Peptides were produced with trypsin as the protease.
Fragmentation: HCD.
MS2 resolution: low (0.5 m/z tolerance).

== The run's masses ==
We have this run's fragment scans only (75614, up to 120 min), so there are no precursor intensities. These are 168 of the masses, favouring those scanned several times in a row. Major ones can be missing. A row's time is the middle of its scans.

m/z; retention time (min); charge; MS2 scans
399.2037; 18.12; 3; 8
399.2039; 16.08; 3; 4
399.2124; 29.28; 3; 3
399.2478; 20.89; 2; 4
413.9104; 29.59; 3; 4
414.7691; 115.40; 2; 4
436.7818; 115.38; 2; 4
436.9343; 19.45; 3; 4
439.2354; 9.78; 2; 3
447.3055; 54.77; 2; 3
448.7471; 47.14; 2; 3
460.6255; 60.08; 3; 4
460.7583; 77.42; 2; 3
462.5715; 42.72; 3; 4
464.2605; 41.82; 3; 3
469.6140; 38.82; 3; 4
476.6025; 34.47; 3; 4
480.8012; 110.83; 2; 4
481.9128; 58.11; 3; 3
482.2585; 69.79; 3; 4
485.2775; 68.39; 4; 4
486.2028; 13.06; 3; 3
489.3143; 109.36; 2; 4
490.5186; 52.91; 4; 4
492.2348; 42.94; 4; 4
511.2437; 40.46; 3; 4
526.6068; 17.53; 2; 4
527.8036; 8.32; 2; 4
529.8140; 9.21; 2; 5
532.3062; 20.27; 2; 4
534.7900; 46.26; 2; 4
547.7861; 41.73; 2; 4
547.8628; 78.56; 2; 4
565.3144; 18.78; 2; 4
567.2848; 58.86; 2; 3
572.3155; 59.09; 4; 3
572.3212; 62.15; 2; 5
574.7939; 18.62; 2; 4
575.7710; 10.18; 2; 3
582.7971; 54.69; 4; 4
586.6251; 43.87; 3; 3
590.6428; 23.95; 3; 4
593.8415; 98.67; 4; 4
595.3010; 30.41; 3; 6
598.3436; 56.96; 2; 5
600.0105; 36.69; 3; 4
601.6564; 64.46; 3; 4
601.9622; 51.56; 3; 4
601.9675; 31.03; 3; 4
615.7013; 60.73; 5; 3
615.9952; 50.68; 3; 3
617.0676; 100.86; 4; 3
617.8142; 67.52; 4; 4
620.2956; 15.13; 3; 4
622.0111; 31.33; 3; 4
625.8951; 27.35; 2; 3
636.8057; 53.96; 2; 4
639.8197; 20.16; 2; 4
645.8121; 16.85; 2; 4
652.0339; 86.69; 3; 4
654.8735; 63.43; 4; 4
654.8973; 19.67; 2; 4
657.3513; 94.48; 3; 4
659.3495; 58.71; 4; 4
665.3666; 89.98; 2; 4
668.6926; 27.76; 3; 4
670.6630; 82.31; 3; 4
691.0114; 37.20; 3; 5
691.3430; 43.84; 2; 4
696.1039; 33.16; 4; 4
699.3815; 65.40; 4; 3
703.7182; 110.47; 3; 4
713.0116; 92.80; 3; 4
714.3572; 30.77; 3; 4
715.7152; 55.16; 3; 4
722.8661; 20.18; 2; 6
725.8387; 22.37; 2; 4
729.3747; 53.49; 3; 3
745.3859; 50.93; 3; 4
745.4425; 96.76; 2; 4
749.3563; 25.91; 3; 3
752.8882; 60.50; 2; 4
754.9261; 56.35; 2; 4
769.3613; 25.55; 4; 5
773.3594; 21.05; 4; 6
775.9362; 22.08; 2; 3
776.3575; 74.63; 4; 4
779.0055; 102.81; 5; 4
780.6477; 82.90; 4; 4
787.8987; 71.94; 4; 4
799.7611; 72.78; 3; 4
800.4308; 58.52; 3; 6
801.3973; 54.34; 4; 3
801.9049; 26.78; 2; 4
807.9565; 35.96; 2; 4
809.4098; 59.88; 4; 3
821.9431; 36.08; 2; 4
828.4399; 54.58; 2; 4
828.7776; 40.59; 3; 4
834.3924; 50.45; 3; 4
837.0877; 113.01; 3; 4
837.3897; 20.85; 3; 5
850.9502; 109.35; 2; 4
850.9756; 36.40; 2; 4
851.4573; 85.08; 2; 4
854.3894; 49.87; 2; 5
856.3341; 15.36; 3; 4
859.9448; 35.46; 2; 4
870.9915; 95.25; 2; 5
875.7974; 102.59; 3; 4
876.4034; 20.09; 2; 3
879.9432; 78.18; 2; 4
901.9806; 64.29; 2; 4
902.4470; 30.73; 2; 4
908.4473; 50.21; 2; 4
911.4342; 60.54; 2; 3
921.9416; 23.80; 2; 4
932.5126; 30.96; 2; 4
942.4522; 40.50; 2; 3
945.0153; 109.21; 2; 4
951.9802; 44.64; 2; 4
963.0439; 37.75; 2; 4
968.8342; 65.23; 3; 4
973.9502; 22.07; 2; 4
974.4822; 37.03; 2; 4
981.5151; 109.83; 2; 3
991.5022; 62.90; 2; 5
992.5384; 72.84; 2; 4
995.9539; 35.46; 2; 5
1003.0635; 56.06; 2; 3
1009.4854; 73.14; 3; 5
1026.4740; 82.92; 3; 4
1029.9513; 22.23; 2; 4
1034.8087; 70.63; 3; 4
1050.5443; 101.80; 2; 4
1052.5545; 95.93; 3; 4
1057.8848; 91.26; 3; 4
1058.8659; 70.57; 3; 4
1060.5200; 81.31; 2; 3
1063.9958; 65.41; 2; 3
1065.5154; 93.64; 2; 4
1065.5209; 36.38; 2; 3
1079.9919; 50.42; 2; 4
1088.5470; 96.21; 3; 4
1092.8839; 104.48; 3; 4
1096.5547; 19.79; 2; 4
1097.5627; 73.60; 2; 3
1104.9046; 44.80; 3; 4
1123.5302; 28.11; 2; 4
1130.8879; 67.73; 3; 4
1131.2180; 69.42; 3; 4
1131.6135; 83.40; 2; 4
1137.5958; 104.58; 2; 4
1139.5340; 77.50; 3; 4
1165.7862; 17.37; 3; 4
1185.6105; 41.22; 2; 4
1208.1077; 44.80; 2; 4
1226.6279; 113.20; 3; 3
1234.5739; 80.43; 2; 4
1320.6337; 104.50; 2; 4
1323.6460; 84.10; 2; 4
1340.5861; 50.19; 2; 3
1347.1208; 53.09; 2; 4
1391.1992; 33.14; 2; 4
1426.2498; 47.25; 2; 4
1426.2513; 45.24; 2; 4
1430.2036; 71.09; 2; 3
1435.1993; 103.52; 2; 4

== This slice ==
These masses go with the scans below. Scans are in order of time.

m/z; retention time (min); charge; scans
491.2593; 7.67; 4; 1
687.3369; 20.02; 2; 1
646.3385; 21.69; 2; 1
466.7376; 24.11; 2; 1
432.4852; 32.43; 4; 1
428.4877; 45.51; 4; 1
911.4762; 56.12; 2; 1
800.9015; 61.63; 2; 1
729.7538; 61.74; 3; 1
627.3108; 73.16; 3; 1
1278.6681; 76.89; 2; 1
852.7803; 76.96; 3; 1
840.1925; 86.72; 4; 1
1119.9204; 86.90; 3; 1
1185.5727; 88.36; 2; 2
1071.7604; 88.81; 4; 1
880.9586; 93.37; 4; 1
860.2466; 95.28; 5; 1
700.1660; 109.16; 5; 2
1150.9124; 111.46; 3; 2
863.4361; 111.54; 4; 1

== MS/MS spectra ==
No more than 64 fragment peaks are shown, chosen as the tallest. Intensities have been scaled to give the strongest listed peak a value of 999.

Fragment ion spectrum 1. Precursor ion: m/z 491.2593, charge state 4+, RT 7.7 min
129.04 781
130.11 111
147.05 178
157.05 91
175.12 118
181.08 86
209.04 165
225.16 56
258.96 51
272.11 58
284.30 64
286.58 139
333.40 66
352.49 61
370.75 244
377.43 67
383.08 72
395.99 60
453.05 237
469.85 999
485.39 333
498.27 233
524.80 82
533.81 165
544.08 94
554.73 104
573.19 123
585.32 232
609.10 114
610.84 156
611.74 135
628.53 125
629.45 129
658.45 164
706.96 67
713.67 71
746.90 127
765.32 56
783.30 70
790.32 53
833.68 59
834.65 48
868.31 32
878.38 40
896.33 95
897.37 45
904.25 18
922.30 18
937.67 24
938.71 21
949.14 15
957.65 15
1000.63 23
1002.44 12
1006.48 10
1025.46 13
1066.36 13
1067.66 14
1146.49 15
Top candidate: HASSSPESLKPTPAPGSRR, confident
Assigned peaks: y1-H2O at 157.05, y1 at 175.12, a2 at 181.08, b2 at 209.04, b6^2 at 284.30, y5^2 at 286.58, y7^2 at 370.75, b4 at 383.08, y9^2 at 469.85, y14^3 at 498.27, y10-H2O^2 at 524.80, y10^2 at 533.81, y17^3 at 585.32, y18^3 at 609.10, y14^2 at 746.90, b8-H2O at 765.32, b8 at 783.30, y15^2 at 790.32, b9-H2O at 878.38, b9 at 896.33, b9 isotope at 897.37

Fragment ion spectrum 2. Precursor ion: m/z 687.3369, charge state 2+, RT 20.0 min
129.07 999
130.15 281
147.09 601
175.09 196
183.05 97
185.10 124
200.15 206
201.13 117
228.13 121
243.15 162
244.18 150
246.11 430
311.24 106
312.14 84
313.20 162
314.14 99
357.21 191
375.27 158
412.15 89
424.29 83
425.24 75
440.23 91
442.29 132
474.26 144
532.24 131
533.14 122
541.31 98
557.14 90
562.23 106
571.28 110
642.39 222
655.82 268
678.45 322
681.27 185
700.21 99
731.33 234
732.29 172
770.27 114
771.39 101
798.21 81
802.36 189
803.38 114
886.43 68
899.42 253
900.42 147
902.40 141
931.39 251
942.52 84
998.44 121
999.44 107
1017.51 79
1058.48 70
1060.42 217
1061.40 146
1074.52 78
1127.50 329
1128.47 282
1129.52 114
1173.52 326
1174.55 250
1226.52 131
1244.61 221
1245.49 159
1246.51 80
Top candidate: KALEQQM[+15.9949]ESHR at M+1, confident
Assigned peaks: y1 at 175.09, b2-NH3 at 183.05, b2 at 200.15, y2 at 312.14, b3 at 313.20, b4-H2O at 424.29, b4 at 442.29, b6-NH3 at 681.27, y7 at 931.39, y8 at 1060.42, y9 at 1173.52, y9 isotope at 1174.55, y10-H2O at 1226.52, y10 at 1244.61, y10 isotope at 1245.49

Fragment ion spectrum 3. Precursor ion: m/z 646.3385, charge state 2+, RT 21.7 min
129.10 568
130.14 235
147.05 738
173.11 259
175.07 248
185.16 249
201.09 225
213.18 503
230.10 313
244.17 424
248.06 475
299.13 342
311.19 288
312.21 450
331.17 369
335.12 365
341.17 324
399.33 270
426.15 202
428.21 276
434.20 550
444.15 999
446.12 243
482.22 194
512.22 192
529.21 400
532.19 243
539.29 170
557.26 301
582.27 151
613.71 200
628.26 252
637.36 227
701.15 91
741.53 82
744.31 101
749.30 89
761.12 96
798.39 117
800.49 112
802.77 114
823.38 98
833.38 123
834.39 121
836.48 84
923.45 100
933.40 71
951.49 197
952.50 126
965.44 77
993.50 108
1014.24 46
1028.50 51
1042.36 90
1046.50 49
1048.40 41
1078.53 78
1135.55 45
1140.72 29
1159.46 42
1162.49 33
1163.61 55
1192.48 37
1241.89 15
Top candidate: RAAFSETTSPPK, probable
Assigned peaks: a1 at 129.10, y1 at 147.05, y2 at 244.17, b3 at 299.13, y3 at 341.17, y4 or b4-H2O at 428.21, b4 at 446.12, y5-NH3 at 512.22, y5 at 529.21, precursor-H2O^2 at 637.36, a9 at 923.45, b9-H2O at 933.40, b9 at 951.49, b9 isotope at 952.50, y9 at 993.50, y10-H2O at 1046.50, b10 at 1048.40, y11 at 1135.55

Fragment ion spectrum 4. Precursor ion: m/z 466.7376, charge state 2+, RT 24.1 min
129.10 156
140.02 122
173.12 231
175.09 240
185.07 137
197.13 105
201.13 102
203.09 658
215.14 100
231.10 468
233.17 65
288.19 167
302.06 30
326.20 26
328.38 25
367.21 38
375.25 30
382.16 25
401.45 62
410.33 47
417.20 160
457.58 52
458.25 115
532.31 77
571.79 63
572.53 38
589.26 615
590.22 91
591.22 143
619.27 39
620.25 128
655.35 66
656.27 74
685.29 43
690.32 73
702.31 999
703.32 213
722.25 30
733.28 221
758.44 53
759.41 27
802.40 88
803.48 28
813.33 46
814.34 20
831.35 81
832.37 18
Top candidate: TELGDELR, confident
Assigned peaks: y1 at 175.09, a2 at 203.09, b2 at 231.10, y2 at 288.19, b3-H2O at 326.20, y3 at 417.20, y4 at 532.31, y5 at 589.26, y5 isotope at 590.22, y6-NH3 at 685.29, y6 at 702.31, y6 isotope at 703.32, b7 at 758.44, b7 isotope at 759.41, y7-H2O at 813.33, y7 at 831.35, y7 isotope at 832.37

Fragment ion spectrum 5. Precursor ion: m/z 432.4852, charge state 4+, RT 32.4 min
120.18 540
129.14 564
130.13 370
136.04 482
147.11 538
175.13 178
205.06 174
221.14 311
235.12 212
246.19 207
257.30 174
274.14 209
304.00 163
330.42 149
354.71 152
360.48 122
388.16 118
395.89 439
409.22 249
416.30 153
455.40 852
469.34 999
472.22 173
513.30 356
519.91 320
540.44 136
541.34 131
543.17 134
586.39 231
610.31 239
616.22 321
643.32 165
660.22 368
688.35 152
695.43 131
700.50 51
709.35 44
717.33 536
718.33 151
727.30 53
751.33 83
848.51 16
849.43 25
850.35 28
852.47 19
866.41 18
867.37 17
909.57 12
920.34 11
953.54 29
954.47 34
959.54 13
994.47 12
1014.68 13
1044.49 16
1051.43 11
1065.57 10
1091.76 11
Top candidate: RHGIRLGFM[+15.9949]SFYVK, confident
Assigned peaks: immonium F at 120.18, a1 or y1-H2O at 129.14, immonium Y at 136.04, y1 at 147.11, y3^2 at 205.06, y2 at 246.19, b7^2 at 395.89, y3 at 409.22, y7^2 or b8^2 at 469.34, b9^2 at 543.17, b10^2 at 586.39, y5 at 643.32, b11^2 at 660.22, y12^2 at 717.33, y8 at 994.47

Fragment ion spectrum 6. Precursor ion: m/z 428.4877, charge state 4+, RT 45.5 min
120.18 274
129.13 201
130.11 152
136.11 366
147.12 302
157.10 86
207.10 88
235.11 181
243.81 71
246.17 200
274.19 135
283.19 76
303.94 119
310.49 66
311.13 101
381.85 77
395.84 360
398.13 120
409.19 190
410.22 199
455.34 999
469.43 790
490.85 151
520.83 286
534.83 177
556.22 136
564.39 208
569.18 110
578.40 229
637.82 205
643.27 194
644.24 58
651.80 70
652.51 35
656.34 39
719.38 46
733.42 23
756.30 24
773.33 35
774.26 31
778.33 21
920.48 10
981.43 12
Relative to scan 5, this peptide measures about 15.99 Da lighter. The peaks in common include that scan's b7^2, y1, y2, y3 and y5. Moved by the same mass, divided by the ion's charge: that scan's b9^2 to 534.83, b10^2 to 578.40, b11^2 to 651.80.
Top candidate: RHGIRLGFMSFYVK, confident
Assigned peaks: immonium F at 120.18, a1 or y1-H2O at 129.13, immonium Y at 136.11, y1 at 147.12, y2 at 246.17, b5^2 at 311.13, b7^2 at 395.84, y3 at 409.19, b8^2 at 469.43, b9^2 at 534.83, y4 at 556.22, b10-H2O^2 at 569.18, b10^2 at 578.40, y5 at 643.27, y5 isotope at 644.24, b11^2 at 651.80, b6 at 733.42, y6-H2O at 756.30, y13^2 at 778.33, b8-NH3 at 920.48

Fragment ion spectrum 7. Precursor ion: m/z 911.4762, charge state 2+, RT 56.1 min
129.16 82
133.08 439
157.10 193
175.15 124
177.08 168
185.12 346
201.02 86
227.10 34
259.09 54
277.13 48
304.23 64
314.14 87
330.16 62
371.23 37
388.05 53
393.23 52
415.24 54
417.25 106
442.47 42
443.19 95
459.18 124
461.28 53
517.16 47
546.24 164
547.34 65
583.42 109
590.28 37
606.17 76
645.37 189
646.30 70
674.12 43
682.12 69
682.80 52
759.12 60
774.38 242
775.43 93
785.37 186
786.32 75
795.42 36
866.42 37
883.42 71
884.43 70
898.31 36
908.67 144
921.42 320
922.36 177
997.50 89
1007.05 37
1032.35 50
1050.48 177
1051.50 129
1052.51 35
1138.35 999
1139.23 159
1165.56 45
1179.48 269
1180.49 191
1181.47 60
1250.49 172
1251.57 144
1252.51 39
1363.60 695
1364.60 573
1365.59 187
Top candidate: unknown

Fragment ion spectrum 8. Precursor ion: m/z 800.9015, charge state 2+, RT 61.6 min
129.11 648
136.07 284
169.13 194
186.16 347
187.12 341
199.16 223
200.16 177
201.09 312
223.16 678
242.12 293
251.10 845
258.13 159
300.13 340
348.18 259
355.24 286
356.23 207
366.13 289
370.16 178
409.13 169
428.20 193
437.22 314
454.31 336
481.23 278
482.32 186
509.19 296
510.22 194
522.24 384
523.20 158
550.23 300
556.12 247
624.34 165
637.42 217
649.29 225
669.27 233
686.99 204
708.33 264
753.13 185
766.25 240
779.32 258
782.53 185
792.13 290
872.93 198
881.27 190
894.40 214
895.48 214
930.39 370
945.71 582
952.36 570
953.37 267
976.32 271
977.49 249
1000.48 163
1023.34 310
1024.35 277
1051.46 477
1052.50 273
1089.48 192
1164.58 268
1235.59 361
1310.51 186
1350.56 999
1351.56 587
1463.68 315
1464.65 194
Top candidate: HLDALVADEDLSRF, confident
Assigned peaks: a2 at 223.16, b2 at 251.10, b3-H2O at 348.18, b3 at 366.13, y3 at 409.13, b4 at 437.22, y4 at 522.24, y4 isotope at 523.20, b5 at 550.23, y5 at 637.42, b6 at 649.29, y6 at 766.25, precursor-H2O^2 at 792.13, y7 at 881.27, y8 at 952.36, y8 isotope at 953.37, y9 at 1051.46, y9 isotope at 1052.50, y10 at 1164.58, y11 at 1235.59, y12 at 1350.56, y12 isotope at 1351.56, y13 at 1463.68, y13 isotope at 1464.65

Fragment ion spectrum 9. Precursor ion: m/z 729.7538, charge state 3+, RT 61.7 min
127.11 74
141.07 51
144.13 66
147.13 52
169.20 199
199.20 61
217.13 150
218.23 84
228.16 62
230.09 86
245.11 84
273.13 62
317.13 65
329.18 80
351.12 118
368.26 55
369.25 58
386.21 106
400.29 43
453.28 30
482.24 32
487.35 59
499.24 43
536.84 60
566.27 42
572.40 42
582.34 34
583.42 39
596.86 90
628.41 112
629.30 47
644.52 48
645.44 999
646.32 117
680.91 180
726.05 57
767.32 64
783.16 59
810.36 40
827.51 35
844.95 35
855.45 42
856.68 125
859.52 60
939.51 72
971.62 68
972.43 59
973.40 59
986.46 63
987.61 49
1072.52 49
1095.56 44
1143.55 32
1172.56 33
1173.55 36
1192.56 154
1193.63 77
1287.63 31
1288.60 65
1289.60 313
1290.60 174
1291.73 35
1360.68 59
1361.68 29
Top candidate: K[+43.0058]TLLTQVAPPGVTAHVVDVAK, probable
Assigned peaks: a1 at 144.13, y1 at 147.13, a2 at 245.11, b2 at 273.13, y3 at 317.13, b3 at 386.21, b4-NH3 at 482.24, b4 at 499.24, b11-H2O^2 at 566.27, b5-H2O at 582.34, y12^2 at 596.86, y13^2 at 645.44, y14^2 at 680.91, y7 at 767.32, b7-NH3 at 810.36, b7 at 827.51, y17^2 at 844.95, y9 at 939.51, y11 at 1095.56, y12 at 1192.56, y12 isotope at 1193.63, y13 at 1289.60, y13 isotope at 1290.60, y14 at 1360.68, y14 isotope at 1361.68

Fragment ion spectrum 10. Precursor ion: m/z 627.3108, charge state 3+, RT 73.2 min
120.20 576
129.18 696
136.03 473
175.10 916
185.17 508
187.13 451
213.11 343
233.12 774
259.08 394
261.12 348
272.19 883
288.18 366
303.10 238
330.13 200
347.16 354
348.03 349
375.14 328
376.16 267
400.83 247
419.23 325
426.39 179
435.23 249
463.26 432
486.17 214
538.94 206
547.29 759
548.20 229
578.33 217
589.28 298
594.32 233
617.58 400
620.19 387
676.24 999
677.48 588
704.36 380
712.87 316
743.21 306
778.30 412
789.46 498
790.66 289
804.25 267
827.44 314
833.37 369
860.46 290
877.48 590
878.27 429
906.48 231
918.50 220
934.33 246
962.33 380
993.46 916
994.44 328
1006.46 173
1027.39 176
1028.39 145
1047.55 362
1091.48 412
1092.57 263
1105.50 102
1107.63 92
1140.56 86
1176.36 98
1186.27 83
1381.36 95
Top candidate: KLSEM[+15.9949]VEEELEQMIR, confident
Assigned peaks: y1 at 175.10, y2 at 288.18, b5^2 at 303.10, y3 at 419.23, y4 at 547.29, y4 isotope at 548.20, y9^2 at 589.28, y5 at 676.24, b6 at 704.36, y6 at 789.46, y6 isotope at 790.66, b7 at 833.37, y7 at 918.50, b8 at 962.33, y8 at 1047.55, b9 at 1091.48, b9 isotope at 1092.57

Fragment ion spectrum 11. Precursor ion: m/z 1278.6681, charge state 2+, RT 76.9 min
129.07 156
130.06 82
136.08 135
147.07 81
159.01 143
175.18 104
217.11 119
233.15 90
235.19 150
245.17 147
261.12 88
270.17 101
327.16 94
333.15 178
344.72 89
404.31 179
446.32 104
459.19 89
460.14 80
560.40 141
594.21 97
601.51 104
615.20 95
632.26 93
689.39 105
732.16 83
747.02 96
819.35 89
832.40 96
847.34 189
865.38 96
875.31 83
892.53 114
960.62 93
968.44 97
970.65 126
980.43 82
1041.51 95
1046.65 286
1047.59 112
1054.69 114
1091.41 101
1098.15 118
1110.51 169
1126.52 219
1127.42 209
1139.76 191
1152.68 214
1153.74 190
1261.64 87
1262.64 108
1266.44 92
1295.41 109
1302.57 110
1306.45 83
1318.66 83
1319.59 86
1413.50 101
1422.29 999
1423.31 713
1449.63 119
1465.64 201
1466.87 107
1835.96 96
Top candidate: MLVSSNVTMQFGSKPLFENISVK, confident
Assigned peaks: y1-H2O at 129.07, y1 at 147.07, a2 at 217.11, b2 at 245.17, y3 at 333.15, y4 at 446.32, y5 at 560.40, b6 at 632.26, y6 at 689.39, b8 at 832.40, y9 at 1046.65, y9 isotope at 1047.59, y19-H2O^2 at 1054.69, b10 at 1091.41, y11 at 1261.64, y12 at 1318.66, y12 isotope at 1319.59

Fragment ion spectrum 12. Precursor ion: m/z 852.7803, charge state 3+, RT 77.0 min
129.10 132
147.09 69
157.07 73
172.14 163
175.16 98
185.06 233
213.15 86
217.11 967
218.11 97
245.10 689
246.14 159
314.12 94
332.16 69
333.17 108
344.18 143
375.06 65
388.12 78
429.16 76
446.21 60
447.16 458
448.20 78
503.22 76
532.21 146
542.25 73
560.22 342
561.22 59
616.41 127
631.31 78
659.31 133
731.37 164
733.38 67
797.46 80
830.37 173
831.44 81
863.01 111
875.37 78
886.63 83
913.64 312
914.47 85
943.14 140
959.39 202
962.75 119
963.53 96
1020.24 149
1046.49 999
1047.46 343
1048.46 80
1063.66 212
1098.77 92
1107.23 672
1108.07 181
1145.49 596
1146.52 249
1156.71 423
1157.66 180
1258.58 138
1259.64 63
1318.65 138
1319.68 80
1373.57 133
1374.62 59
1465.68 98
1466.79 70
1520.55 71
Same neutral mass as scan 11, at another charge and at about the same time. Shared peaks include that scan's b2, y1, y3, y4, y5, y9 and y12.
Top candidate: MLVSSNVTMQFGSKPLFENISVK, confident
Assigned peaks: y1-H2O at 129.10, y1 at 147.09, a2 at 217.11, b2 at 245.10, y2 at 246.14, y3 at 333.17, b3 at 344.18, y4-NH3 at 429.16, y4 at 446.21, y14^3 at 532.21, y5-H2O at 542.25, y5 at 560.22, y5 isotope at 561.22, y11^2 at 631.31, b7 at 731.37, y13^2 at 733.38, y14^2 at 797.46, y15^2 at 863.01, y16^2 at 913.64, y18^2 at 1020.24, y9 at 1046.49, y9 isotope at 1047.46, y19^2 at 1063.66, y20^2 at 1107.23, y21^2 at 1156.71, y12 at 1318.65, y12 isotope at 1319.68, y13 at 1465.68, y13 isotope at 1466.79

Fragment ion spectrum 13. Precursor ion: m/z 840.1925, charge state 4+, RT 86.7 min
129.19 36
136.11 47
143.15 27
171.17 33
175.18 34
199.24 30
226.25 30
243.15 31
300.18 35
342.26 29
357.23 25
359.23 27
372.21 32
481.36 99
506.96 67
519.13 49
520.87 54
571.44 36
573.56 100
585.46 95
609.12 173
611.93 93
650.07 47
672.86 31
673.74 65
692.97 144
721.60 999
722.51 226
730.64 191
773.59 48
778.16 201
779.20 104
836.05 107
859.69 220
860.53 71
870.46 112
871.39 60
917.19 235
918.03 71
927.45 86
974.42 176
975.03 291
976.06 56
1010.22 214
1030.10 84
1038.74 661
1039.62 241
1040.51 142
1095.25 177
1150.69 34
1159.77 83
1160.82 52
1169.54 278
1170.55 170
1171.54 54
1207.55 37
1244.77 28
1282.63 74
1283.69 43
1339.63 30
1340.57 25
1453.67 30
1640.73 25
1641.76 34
Top candidate: GSELDRVLGLELGADDYLPKPFNDRELVAR, confident
Assigned peaks: immonium Y at 136.11, y1 at 175.18, a4 at 359.23, y6^2 at 372.21, b10^2 at 520.87, b11^2 at 585.46, y10^2 at 609.12, y15^3 at 611.93, y16^3 at 650.07, y11^2 at 672.86, y17^3 at 673.74, y18^3 at 692.97, y12^2 at 721.60, y19^3 at 730.64, y20^3 at 773.59, y13^2 at 778.16, precursor-H2O^4 at 836.05, y14^2 at 859.69, b8 at 870.46, b8 isotope at 871.39, y15^2 at 917.19, b9 at 927.45, y16^2 at 974.42, y17^2 at 1010.22, y18^2 at 1038.74, y19^2 at 1095.25, y20-H2O^2 at 1150.69, y20^2 at 1159.77, b11 at 1169.54, b11 isotope at 1170.55, y22^2 at 1244.77, b12 at 1282.63, b12 isotope at 1283.69, b13 at 1339.63, b13 isotope at 1340.57, b16 at 1640.73

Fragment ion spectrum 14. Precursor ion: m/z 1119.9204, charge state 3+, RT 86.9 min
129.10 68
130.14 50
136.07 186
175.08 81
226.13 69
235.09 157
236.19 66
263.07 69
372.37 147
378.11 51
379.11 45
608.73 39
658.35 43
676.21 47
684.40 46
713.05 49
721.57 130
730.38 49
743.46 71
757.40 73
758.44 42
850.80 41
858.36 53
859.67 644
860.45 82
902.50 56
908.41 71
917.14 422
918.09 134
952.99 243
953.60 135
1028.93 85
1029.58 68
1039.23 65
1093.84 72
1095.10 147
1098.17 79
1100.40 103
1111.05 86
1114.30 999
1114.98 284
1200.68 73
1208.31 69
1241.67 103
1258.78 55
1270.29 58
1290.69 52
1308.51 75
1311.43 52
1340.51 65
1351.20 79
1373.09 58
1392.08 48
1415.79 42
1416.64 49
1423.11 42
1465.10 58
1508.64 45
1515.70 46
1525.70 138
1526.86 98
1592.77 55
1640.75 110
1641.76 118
Same neutral mass as scan 13, in a different charge state and at about the same time. Recurring here: scan 13's b16, y1, y6^2, y10^2, y12^2, y14^2, y15^2 and y19^2.
Top candidate: GSELDRVLGLELGADDYLPKPFNDRELVAR, probable
Assigned peaks: immonium Y at 136.07, y1 at 175.08, y6^2 at 372.37, y10^2 at 608.73, b6 at 658.35, y12^2 at 721.57, y6 at 743.46, b7 at 757.40, b7 isotope at 758.44, y7 at 858.36, y14^2 at 859.67, b17^2 at 902.50, y15^2 at 917.14, y25^3 at 952.99, y27^3 at 1028.93, y19^2 at 1095.10, b21-H2O^2 at 1111.05, precursor-H2O^3 at 1114.30, b23-H2O^2 at 1241.67, b15 at 1525.70, b15 isotope at 1526.86, b16 at 1640.75, b16 isotope at 1641.76

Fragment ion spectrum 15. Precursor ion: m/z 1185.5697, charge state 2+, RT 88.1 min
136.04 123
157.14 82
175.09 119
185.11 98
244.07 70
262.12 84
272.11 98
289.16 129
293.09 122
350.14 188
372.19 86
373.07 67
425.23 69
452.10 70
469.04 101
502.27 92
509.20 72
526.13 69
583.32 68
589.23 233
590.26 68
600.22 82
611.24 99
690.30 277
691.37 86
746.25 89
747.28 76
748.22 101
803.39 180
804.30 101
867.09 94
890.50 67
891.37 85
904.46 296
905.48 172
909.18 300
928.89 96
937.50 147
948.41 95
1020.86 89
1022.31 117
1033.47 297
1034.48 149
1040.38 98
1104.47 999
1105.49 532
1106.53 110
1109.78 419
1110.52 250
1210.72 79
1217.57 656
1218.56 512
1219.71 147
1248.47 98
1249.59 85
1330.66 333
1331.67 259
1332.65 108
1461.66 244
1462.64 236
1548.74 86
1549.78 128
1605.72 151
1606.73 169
Top candidate: YEGFGPNGSMIIAETLTSNVNR, confident
Assigned peaks: y1-H2O at 157.14, y1 at 175.09, y2-NH3 at 272.11, y2 at 289.16, b2 at 293.09, b3 at 350.14, y4 at 502.27, a5 at 526.13, y5 at 589.23, y5 isotope at 590.26, y11-H2O^2 at 600.22, y6 at 690.30, y6 isotope at 691.37, b7-NH3 at 748.22, y7 at 803.39, b9-H2O at 891.37, y8 at 904.46, y8 isotope at 905.48, b9 or y17^2 at 909.18, y18^2 at 937.50, b10-H2O at 1022.31, y9 at 1033.47, y9 isotope at 1034.48, b10 at 1040.38, y10 at 1104.47, y10 isotope at 1105.49, y11 at 1217.57, y11 isotope at 1218.56, b12-H2O at 1248.47, b12-H2O isotope at 1249.59, y12 at 1330.66, y12 isotope at 1331.67, y13 at 1461.66, y13 isotope at 1462.64, y14 at 1548.74, y15 at 1605.72, y15 isotope at 1606.73

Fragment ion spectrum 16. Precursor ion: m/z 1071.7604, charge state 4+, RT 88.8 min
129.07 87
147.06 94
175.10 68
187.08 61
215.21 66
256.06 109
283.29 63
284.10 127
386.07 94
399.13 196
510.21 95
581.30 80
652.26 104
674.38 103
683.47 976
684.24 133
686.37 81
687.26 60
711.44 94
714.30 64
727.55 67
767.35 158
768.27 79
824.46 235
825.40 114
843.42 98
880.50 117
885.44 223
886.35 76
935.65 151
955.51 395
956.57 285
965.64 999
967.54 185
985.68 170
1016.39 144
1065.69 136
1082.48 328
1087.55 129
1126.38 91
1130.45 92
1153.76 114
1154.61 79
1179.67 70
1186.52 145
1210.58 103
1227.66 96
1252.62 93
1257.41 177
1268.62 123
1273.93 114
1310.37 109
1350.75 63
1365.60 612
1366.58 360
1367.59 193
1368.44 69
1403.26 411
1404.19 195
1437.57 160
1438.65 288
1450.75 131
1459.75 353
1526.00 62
Top candidate: KGVTPDIVM[+15.9949]PTGNEETETGEKFEDNALPWDSIDAATYVK, probable
Assigned peaks: y1-H2O at 129.07, y1 at 147.06, b4 at 386.07, y4 at 510.21, y5 at 581.30, y6 at 652.26, y12^2 at 683.47, b7 at 711.44, y7 at 767.35, y7 isotope at 768.27, b16^2 at 843.42, y8 at 880.50, y9 at 967.54, y10 at 1082.48, y11 at 1268.62, y24^2 at 1350.75, y12 at 1365.60, y12 isotope at 1366.58, b26^2 at 1403.26, b14-H2O at 1437.57, b14-NH3 at 1438.65, b27^2 at 1459.75

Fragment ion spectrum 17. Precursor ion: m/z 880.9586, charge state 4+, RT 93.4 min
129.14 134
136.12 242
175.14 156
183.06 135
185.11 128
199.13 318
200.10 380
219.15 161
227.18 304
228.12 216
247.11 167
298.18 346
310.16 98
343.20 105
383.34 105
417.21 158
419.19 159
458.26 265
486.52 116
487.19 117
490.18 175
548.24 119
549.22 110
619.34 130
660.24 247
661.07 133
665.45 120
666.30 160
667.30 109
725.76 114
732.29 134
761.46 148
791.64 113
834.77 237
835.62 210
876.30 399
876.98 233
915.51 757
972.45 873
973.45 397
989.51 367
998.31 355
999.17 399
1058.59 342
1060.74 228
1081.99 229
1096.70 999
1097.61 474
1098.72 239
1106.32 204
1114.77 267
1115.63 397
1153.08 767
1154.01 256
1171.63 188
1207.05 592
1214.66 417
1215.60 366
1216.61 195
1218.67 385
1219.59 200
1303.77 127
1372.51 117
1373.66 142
Top candidate: VFIEHNDNFRLPAN[+0.9840]PETPVIMIGPGTGIAPFR, unlikely; VFIEHN[+0.9840]DNFRLPANPETPVIMIGPGTGIAPFR, unlikely; VFIEHNDN[+0.9840]FRLPANPETPVIMIGPGTGIAPFR, unlikely
Assigned peaks (best match): y1 at 175.14, a2 at 219.15, b2 at 247.11, y3 at 419.19, y9^2 at 458.26, y4 at 490.18, y6 at 660.24, y6 isotope at 661.07, y13^2 at 665.45, b17^3 at 666.30, y7 at 761.46, b14^2 at 834.77, precursor-H2O^4 at 876.30, y9 at 915.51, y10 at 972.45, y10 isotope at 973.45, b17-H2O^2 at 989.51, b17^2 at 998.31, b19^2 at 1096.70, b20^2 at 1153.08, b21^2 at 1218.67, b23^2 at 1303.77

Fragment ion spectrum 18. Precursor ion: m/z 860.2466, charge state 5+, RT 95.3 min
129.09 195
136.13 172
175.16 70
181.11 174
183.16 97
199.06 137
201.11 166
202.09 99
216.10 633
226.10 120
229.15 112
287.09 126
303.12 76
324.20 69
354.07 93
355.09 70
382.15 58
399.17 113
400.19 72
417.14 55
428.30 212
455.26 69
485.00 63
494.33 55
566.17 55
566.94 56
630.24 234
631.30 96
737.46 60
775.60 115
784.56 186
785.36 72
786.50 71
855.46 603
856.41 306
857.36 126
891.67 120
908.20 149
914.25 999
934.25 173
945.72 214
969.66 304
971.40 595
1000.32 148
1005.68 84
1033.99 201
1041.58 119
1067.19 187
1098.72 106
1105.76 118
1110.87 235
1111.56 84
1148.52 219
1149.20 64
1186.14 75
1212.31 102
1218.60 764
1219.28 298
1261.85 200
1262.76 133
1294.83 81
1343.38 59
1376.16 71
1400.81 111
Top candidate: SQSNPMPIIMVTAKGEEVDRIVGLEIGADDYIPKPFNPR, confident
Assigned peaks: immonium Y at 136.13, y1 at 175.16, b2-NH3 at 199.06, b2 at 216.10, b3 at 303.12, b4-H2O at 399.17, b4 at 417.14, y7^2 or b8^2 at 428.30, y9^2 at 566.17, y5 at 630.24, y5 isotope at 631.30, y7 or b8 at 855.46, y27^3 at 1000.32, b19-H2O^2 at 1005.68, y28^3 at 1033.99, y29^3 at 1067.19, y30^3 or b31^3 at 1110.87, y31^3 or b32^3 at 1148.52, b21^2 at 1149.20, y32^3 at 1186.14

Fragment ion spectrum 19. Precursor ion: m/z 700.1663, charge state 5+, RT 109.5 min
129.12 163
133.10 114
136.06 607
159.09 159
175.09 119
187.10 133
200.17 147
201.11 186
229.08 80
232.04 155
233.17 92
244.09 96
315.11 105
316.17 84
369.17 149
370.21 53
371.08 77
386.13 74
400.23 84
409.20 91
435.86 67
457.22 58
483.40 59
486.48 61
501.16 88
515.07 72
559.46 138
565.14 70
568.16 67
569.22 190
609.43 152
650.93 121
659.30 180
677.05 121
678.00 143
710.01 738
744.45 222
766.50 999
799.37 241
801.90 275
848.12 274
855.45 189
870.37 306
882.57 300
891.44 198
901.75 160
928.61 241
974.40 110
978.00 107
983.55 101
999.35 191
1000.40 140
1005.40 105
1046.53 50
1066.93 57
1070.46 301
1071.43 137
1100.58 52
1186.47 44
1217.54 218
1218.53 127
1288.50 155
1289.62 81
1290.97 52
Top candidate: RAVNRFM[+15.9949]LLLSTLYSLDAQAFAEATESLHGR, confident
Assigned peaks: a1 at 129.12, immonium Y at 136.06, y1 at 175.09, a2 at 200.17, y2 at 232.04, y3 at 369.17, y3 isotope at 370.21, y7^2 at 400.23, y8^2 at 435.86, b9^2 at 559.46, y5 at 569.22, y11^2 at 609.43, b11^2 at 659.30, b12^2 at 710.01, b6 or y14^2 at 744.45, b13^2 at 766.50, y7 at 799.37, y15^2 at 801.90, b14^2 at 848.12, y8 at 870.37, b15-H2O^2 at 882.57, b7 or b15^2 at 891.44, y17^2 at 901.75, y18-H2O^2 at 974.40, y18^2 at 983.55, y9 at 999.35, y9 isotope at 1000.40, b17^2 at 1005.40, y10 at 1070.46, y10 isotope at 1071.43, b9-NH3 at 1100.58, y11 at 1217.54, y11 isotope at 1218.53, y12 at 1288.50, y12 isotope at 1289.62

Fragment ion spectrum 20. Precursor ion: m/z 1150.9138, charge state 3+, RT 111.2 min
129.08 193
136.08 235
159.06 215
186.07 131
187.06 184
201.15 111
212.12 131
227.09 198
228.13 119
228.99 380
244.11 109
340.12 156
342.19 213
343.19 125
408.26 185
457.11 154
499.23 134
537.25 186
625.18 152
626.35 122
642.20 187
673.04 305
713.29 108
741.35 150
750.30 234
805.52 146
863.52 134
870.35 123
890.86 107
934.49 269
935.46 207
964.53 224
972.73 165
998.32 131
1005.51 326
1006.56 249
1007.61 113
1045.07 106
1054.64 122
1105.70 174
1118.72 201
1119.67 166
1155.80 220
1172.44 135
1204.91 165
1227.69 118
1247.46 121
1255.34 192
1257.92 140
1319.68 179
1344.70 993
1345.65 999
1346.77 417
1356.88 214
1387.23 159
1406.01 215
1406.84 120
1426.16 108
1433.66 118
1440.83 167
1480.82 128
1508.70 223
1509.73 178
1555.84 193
Top candidate: NNLDNAVEQLRQITGNYYPELAALNVENFK, confident
Assigned peaks: y1-H2O at 129.08, immonium Y at 136.08, a2 at 201.15, b2-NH3 at 212.12, b2 at 228.99, b3 at 342.19, y3 at 408.26, b4 at 457.11, y4 at 537.25, b6 at 642.20, y12^2 at 673.04, a7 at 713.29, b7 at 741.35, y6 at 750.30, b14^2 at 805.52, y7 at 863.52, b8 at 870.35, b16^2 at 890.86, y8 at 934.49, b17^2 at 972.73, b9 at 998.32, y9 at 1005.51, y9 isotope at 1006.56, b18-H2O^2 at 1045.07, y10 at 1118.72, y10 isotope at 1119.67, y12 at 1344.70, y12 isotope at 1345.65, y25^2 at 1440.83, b13 at 1508.70, b13 isotope at 1509.73

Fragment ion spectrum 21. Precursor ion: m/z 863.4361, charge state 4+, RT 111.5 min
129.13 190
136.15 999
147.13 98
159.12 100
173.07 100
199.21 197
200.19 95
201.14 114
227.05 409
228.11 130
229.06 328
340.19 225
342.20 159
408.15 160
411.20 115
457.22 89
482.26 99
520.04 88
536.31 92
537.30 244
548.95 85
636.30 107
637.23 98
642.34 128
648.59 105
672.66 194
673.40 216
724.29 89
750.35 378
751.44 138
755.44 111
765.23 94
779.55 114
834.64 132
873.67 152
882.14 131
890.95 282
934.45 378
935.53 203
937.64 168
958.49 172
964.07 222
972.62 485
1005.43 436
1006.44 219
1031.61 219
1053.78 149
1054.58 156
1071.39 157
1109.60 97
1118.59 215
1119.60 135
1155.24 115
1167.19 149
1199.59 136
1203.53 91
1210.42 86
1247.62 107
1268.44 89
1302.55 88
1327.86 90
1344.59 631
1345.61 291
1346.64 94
The same neutral mass as scan 20, in a different charge state and at about the same time. Shared peaks include that scan's b17^2, y3, y4, y6, y8, y9, y10 and y12.
Top candidate: NNLDNAVEQLRQITGNYYPELAALNVENFK, confident
Assigned peaks: immonium Y at 136.15, y1 at 147.13, a2 at 201.14, b2 at 229.06, b3 at 342.20, y3 at 408.15, b4 at 457.22, y4 at 537.30, y5 at 636.30, b6 at 642.34, b7-NH3 at 724.29, y6 at 750.35, y6 isotope at 751.44, b16-H2O^2 at 882.14, b16^2 at 890.95, y8 at 934.45, y8 isotope at 935.53, b17^2 at 972.62, y9 at 1005.43, y9 isotope at 1006.44, y10 at 1118.59, y10 isotope at 1119.60, b20^2 at 1167.19, y11 at 1247.62, y12 at 1344.59, y12 isotope at 1345.61

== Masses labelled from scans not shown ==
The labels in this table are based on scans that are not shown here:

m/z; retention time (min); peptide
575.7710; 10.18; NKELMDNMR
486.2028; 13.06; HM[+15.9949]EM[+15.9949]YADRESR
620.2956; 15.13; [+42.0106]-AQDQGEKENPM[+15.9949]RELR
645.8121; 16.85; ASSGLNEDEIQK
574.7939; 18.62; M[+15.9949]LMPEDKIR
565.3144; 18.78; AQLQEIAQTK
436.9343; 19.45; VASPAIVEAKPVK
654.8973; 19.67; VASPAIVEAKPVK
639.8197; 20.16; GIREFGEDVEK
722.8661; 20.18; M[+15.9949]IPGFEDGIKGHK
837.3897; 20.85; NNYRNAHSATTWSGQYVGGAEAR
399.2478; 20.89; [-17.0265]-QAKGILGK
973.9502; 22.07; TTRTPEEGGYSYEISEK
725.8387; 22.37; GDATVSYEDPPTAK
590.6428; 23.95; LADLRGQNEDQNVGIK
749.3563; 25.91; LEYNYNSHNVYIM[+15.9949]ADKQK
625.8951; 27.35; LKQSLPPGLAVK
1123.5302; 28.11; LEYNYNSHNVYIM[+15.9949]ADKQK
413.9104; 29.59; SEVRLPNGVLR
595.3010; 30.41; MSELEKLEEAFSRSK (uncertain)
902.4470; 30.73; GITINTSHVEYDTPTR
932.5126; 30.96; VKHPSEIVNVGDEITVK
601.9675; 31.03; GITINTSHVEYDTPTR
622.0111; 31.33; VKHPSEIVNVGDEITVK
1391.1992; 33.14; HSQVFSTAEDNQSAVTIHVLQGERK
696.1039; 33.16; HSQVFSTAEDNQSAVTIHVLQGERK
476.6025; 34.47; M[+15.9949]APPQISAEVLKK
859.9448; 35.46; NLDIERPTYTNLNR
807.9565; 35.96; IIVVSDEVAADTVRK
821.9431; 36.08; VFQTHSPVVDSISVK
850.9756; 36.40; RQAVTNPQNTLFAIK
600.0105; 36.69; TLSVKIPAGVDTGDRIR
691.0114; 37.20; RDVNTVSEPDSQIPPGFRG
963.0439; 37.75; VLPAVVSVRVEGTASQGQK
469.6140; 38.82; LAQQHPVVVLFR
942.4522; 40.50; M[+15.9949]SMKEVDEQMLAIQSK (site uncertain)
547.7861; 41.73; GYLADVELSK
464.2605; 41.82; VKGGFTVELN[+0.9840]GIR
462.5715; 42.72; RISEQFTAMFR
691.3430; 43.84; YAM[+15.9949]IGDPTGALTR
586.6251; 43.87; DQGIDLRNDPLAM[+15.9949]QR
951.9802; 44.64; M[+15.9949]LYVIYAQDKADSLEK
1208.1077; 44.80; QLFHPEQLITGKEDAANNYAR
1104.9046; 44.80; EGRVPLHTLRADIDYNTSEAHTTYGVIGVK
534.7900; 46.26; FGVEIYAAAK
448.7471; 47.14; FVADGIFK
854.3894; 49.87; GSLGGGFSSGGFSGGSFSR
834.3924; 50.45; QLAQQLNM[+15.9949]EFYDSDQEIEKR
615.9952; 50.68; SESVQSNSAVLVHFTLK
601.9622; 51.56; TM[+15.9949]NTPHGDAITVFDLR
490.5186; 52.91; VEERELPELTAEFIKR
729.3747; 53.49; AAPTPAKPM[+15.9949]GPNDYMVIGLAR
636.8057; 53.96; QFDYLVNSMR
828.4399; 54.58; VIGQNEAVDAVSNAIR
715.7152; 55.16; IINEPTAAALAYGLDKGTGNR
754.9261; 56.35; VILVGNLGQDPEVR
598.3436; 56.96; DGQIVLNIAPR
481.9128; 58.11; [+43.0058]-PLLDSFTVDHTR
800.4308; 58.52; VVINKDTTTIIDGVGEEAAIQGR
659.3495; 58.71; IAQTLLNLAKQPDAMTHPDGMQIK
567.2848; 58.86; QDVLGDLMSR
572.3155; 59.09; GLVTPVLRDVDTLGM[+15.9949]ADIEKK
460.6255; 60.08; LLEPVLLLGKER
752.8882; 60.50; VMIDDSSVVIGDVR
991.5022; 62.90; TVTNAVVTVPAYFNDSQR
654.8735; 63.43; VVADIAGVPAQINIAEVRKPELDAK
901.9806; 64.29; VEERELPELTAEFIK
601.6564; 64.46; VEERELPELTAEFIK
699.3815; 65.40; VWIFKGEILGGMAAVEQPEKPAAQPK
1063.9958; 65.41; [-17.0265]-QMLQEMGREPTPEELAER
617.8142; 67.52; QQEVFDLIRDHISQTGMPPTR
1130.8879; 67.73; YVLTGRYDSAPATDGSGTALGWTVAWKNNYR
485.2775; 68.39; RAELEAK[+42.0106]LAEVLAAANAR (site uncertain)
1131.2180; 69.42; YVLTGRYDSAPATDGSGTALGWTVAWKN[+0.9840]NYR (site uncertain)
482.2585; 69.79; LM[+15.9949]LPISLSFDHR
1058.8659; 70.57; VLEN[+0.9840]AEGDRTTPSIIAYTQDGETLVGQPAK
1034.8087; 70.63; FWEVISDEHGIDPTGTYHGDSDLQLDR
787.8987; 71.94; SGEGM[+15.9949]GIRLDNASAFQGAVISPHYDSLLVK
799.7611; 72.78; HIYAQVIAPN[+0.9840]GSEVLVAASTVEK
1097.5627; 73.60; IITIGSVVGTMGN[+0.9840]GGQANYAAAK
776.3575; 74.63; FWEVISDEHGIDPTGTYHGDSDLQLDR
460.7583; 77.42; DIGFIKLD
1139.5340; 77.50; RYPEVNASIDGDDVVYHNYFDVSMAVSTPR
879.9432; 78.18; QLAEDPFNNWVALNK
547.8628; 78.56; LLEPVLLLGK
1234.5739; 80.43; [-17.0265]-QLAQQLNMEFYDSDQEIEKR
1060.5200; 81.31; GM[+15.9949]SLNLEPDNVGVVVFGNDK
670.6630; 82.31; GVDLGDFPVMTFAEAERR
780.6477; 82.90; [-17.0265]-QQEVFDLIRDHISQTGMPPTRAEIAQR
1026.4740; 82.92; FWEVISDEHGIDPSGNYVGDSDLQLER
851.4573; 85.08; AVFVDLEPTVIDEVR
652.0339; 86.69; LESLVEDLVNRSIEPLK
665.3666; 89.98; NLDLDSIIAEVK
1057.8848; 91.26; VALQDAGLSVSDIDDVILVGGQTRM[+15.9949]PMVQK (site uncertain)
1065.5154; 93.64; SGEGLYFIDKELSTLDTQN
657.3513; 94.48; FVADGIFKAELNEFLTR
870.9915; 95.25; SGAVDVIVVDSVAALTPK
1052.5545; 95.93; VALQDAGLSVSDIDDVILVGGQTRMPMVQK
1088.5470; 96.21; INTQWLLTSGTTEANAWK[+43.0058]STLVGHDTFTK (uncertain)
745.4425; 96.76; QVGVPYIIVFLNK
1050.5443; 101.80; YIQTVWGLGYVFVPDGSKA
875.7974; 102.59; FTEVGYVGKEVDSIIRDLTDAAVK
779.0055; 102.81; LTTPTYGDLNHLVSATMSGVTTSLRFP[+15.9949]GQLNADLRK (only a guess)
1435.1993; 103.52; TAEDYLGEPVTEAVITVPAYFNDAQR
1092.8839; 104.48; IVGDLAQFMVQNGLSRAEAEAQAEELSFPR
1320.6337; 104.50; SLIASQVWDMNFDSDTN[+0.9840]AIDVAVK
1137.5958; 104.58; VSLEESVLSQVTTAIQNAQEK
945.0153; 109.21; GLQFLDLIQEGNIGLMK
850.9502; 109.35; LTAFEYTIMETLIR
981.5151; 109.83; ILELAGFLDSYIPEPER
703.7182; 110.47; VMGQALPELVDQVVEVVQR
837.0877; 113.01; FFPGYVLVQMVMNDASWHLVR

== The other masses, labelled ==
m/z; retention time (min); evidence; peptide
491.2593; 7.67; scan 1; HASSSPESLKPTPAPGSRR
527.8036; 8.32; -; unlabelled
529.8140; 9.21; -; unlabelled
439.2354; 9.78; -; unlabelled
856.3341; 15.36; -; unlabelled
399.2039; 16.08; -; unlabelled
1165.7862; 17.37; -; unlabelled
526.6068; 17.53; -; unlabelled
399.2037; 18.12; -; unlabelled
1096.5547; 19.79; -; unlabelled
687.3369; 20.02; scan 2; KALEQQM[+15.9949]ESHR at M+1
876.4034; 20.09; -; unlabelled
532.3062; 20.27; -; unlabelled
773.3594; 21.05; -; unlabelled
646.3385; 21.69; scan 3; RAAFSETTSPPK
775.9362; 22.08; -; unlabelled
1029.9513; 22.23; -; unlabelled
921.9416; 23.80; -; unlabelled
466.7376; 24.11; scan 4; TELGDELR
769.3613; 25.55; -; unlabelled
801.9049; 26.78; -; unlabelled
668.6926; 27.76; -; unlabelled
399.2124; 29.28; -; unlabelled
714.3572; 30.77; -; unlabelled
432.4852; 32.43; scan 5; RHGIRLGFM[+15.9949]SFYVK
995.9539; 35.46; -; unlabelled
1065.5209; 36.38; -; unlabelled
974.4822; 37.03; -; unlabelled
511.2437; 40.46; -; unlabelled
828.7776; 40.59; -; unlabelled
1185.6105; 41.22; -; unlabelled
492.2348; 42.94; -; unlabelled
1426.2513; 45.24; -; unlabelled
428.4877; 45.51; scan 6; RHGIRLGFMSFYVK
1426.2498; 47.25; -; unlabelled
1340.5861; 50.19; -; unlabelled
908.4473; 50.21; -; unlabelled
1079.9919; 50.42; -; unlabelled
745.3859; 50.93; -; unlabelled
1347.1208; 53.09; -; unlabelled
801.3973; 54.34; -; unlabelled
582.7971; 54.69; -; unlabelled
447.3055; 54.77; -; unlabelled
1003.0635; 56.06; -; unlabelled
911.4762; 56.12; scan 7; unlabelled
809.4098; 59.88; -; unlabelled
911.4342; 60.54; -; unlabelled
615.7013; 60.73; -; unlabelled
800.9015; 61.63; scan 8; HLDALVADEDLSRF
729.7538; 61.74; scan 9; K[+43.0058]TLLTQVAPPGVTAHVVDVAK
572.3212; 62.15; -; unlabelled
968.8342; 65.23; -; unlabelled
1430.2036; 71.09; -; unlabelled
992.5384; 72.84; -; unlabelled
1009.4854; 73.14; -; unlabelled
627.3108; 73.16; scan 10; KLSEM[+15.9949]VEEELEQMIR
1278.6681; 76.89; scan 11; MLVSSNVTMQFGSKPLFENISVK
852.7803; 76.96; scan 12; MLVSSNVTMQFGSKPLFENISVK
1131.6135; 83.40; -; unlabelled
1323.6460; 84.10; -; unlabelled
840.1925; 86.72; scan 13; GSELDRVLGLELGADDYLPKPFNDRELVAR
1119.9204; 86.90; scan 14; GSELDRVLGLELGADDYLPKPFNDRELVAR
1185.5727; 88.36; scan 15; YEGFGPNGSMIIAETLTSNVNR
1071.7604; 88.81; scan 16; KGVTPDIVM[+15.9949]PTGNEETETGEKFEDNALPWDSIDAATYVK
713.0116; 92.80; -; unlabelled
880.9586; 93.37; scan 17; VFIEHNDNFRLPAN[+0.9840]PETPVIMIGPGTGIAPFR (site uncertain)
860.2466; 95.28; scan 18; SQSNPMPIIMVTAKGEEVDRIVGLEIGADDYIPKPFNPR
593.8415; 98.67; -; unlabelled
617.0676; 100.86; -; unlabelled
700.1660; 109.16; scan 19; RAVNRFM[+15.9949]LLLSTLYSLDAQAFAEATESLHGR
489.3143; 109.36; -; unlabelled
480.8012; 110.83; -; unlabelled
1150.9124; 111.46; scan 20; NNLDNAVEQLRQITGNYYPELAALNVENFK
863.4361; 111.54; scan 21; NNLDNAVEQLRQITGNYYPELAALNVENFK
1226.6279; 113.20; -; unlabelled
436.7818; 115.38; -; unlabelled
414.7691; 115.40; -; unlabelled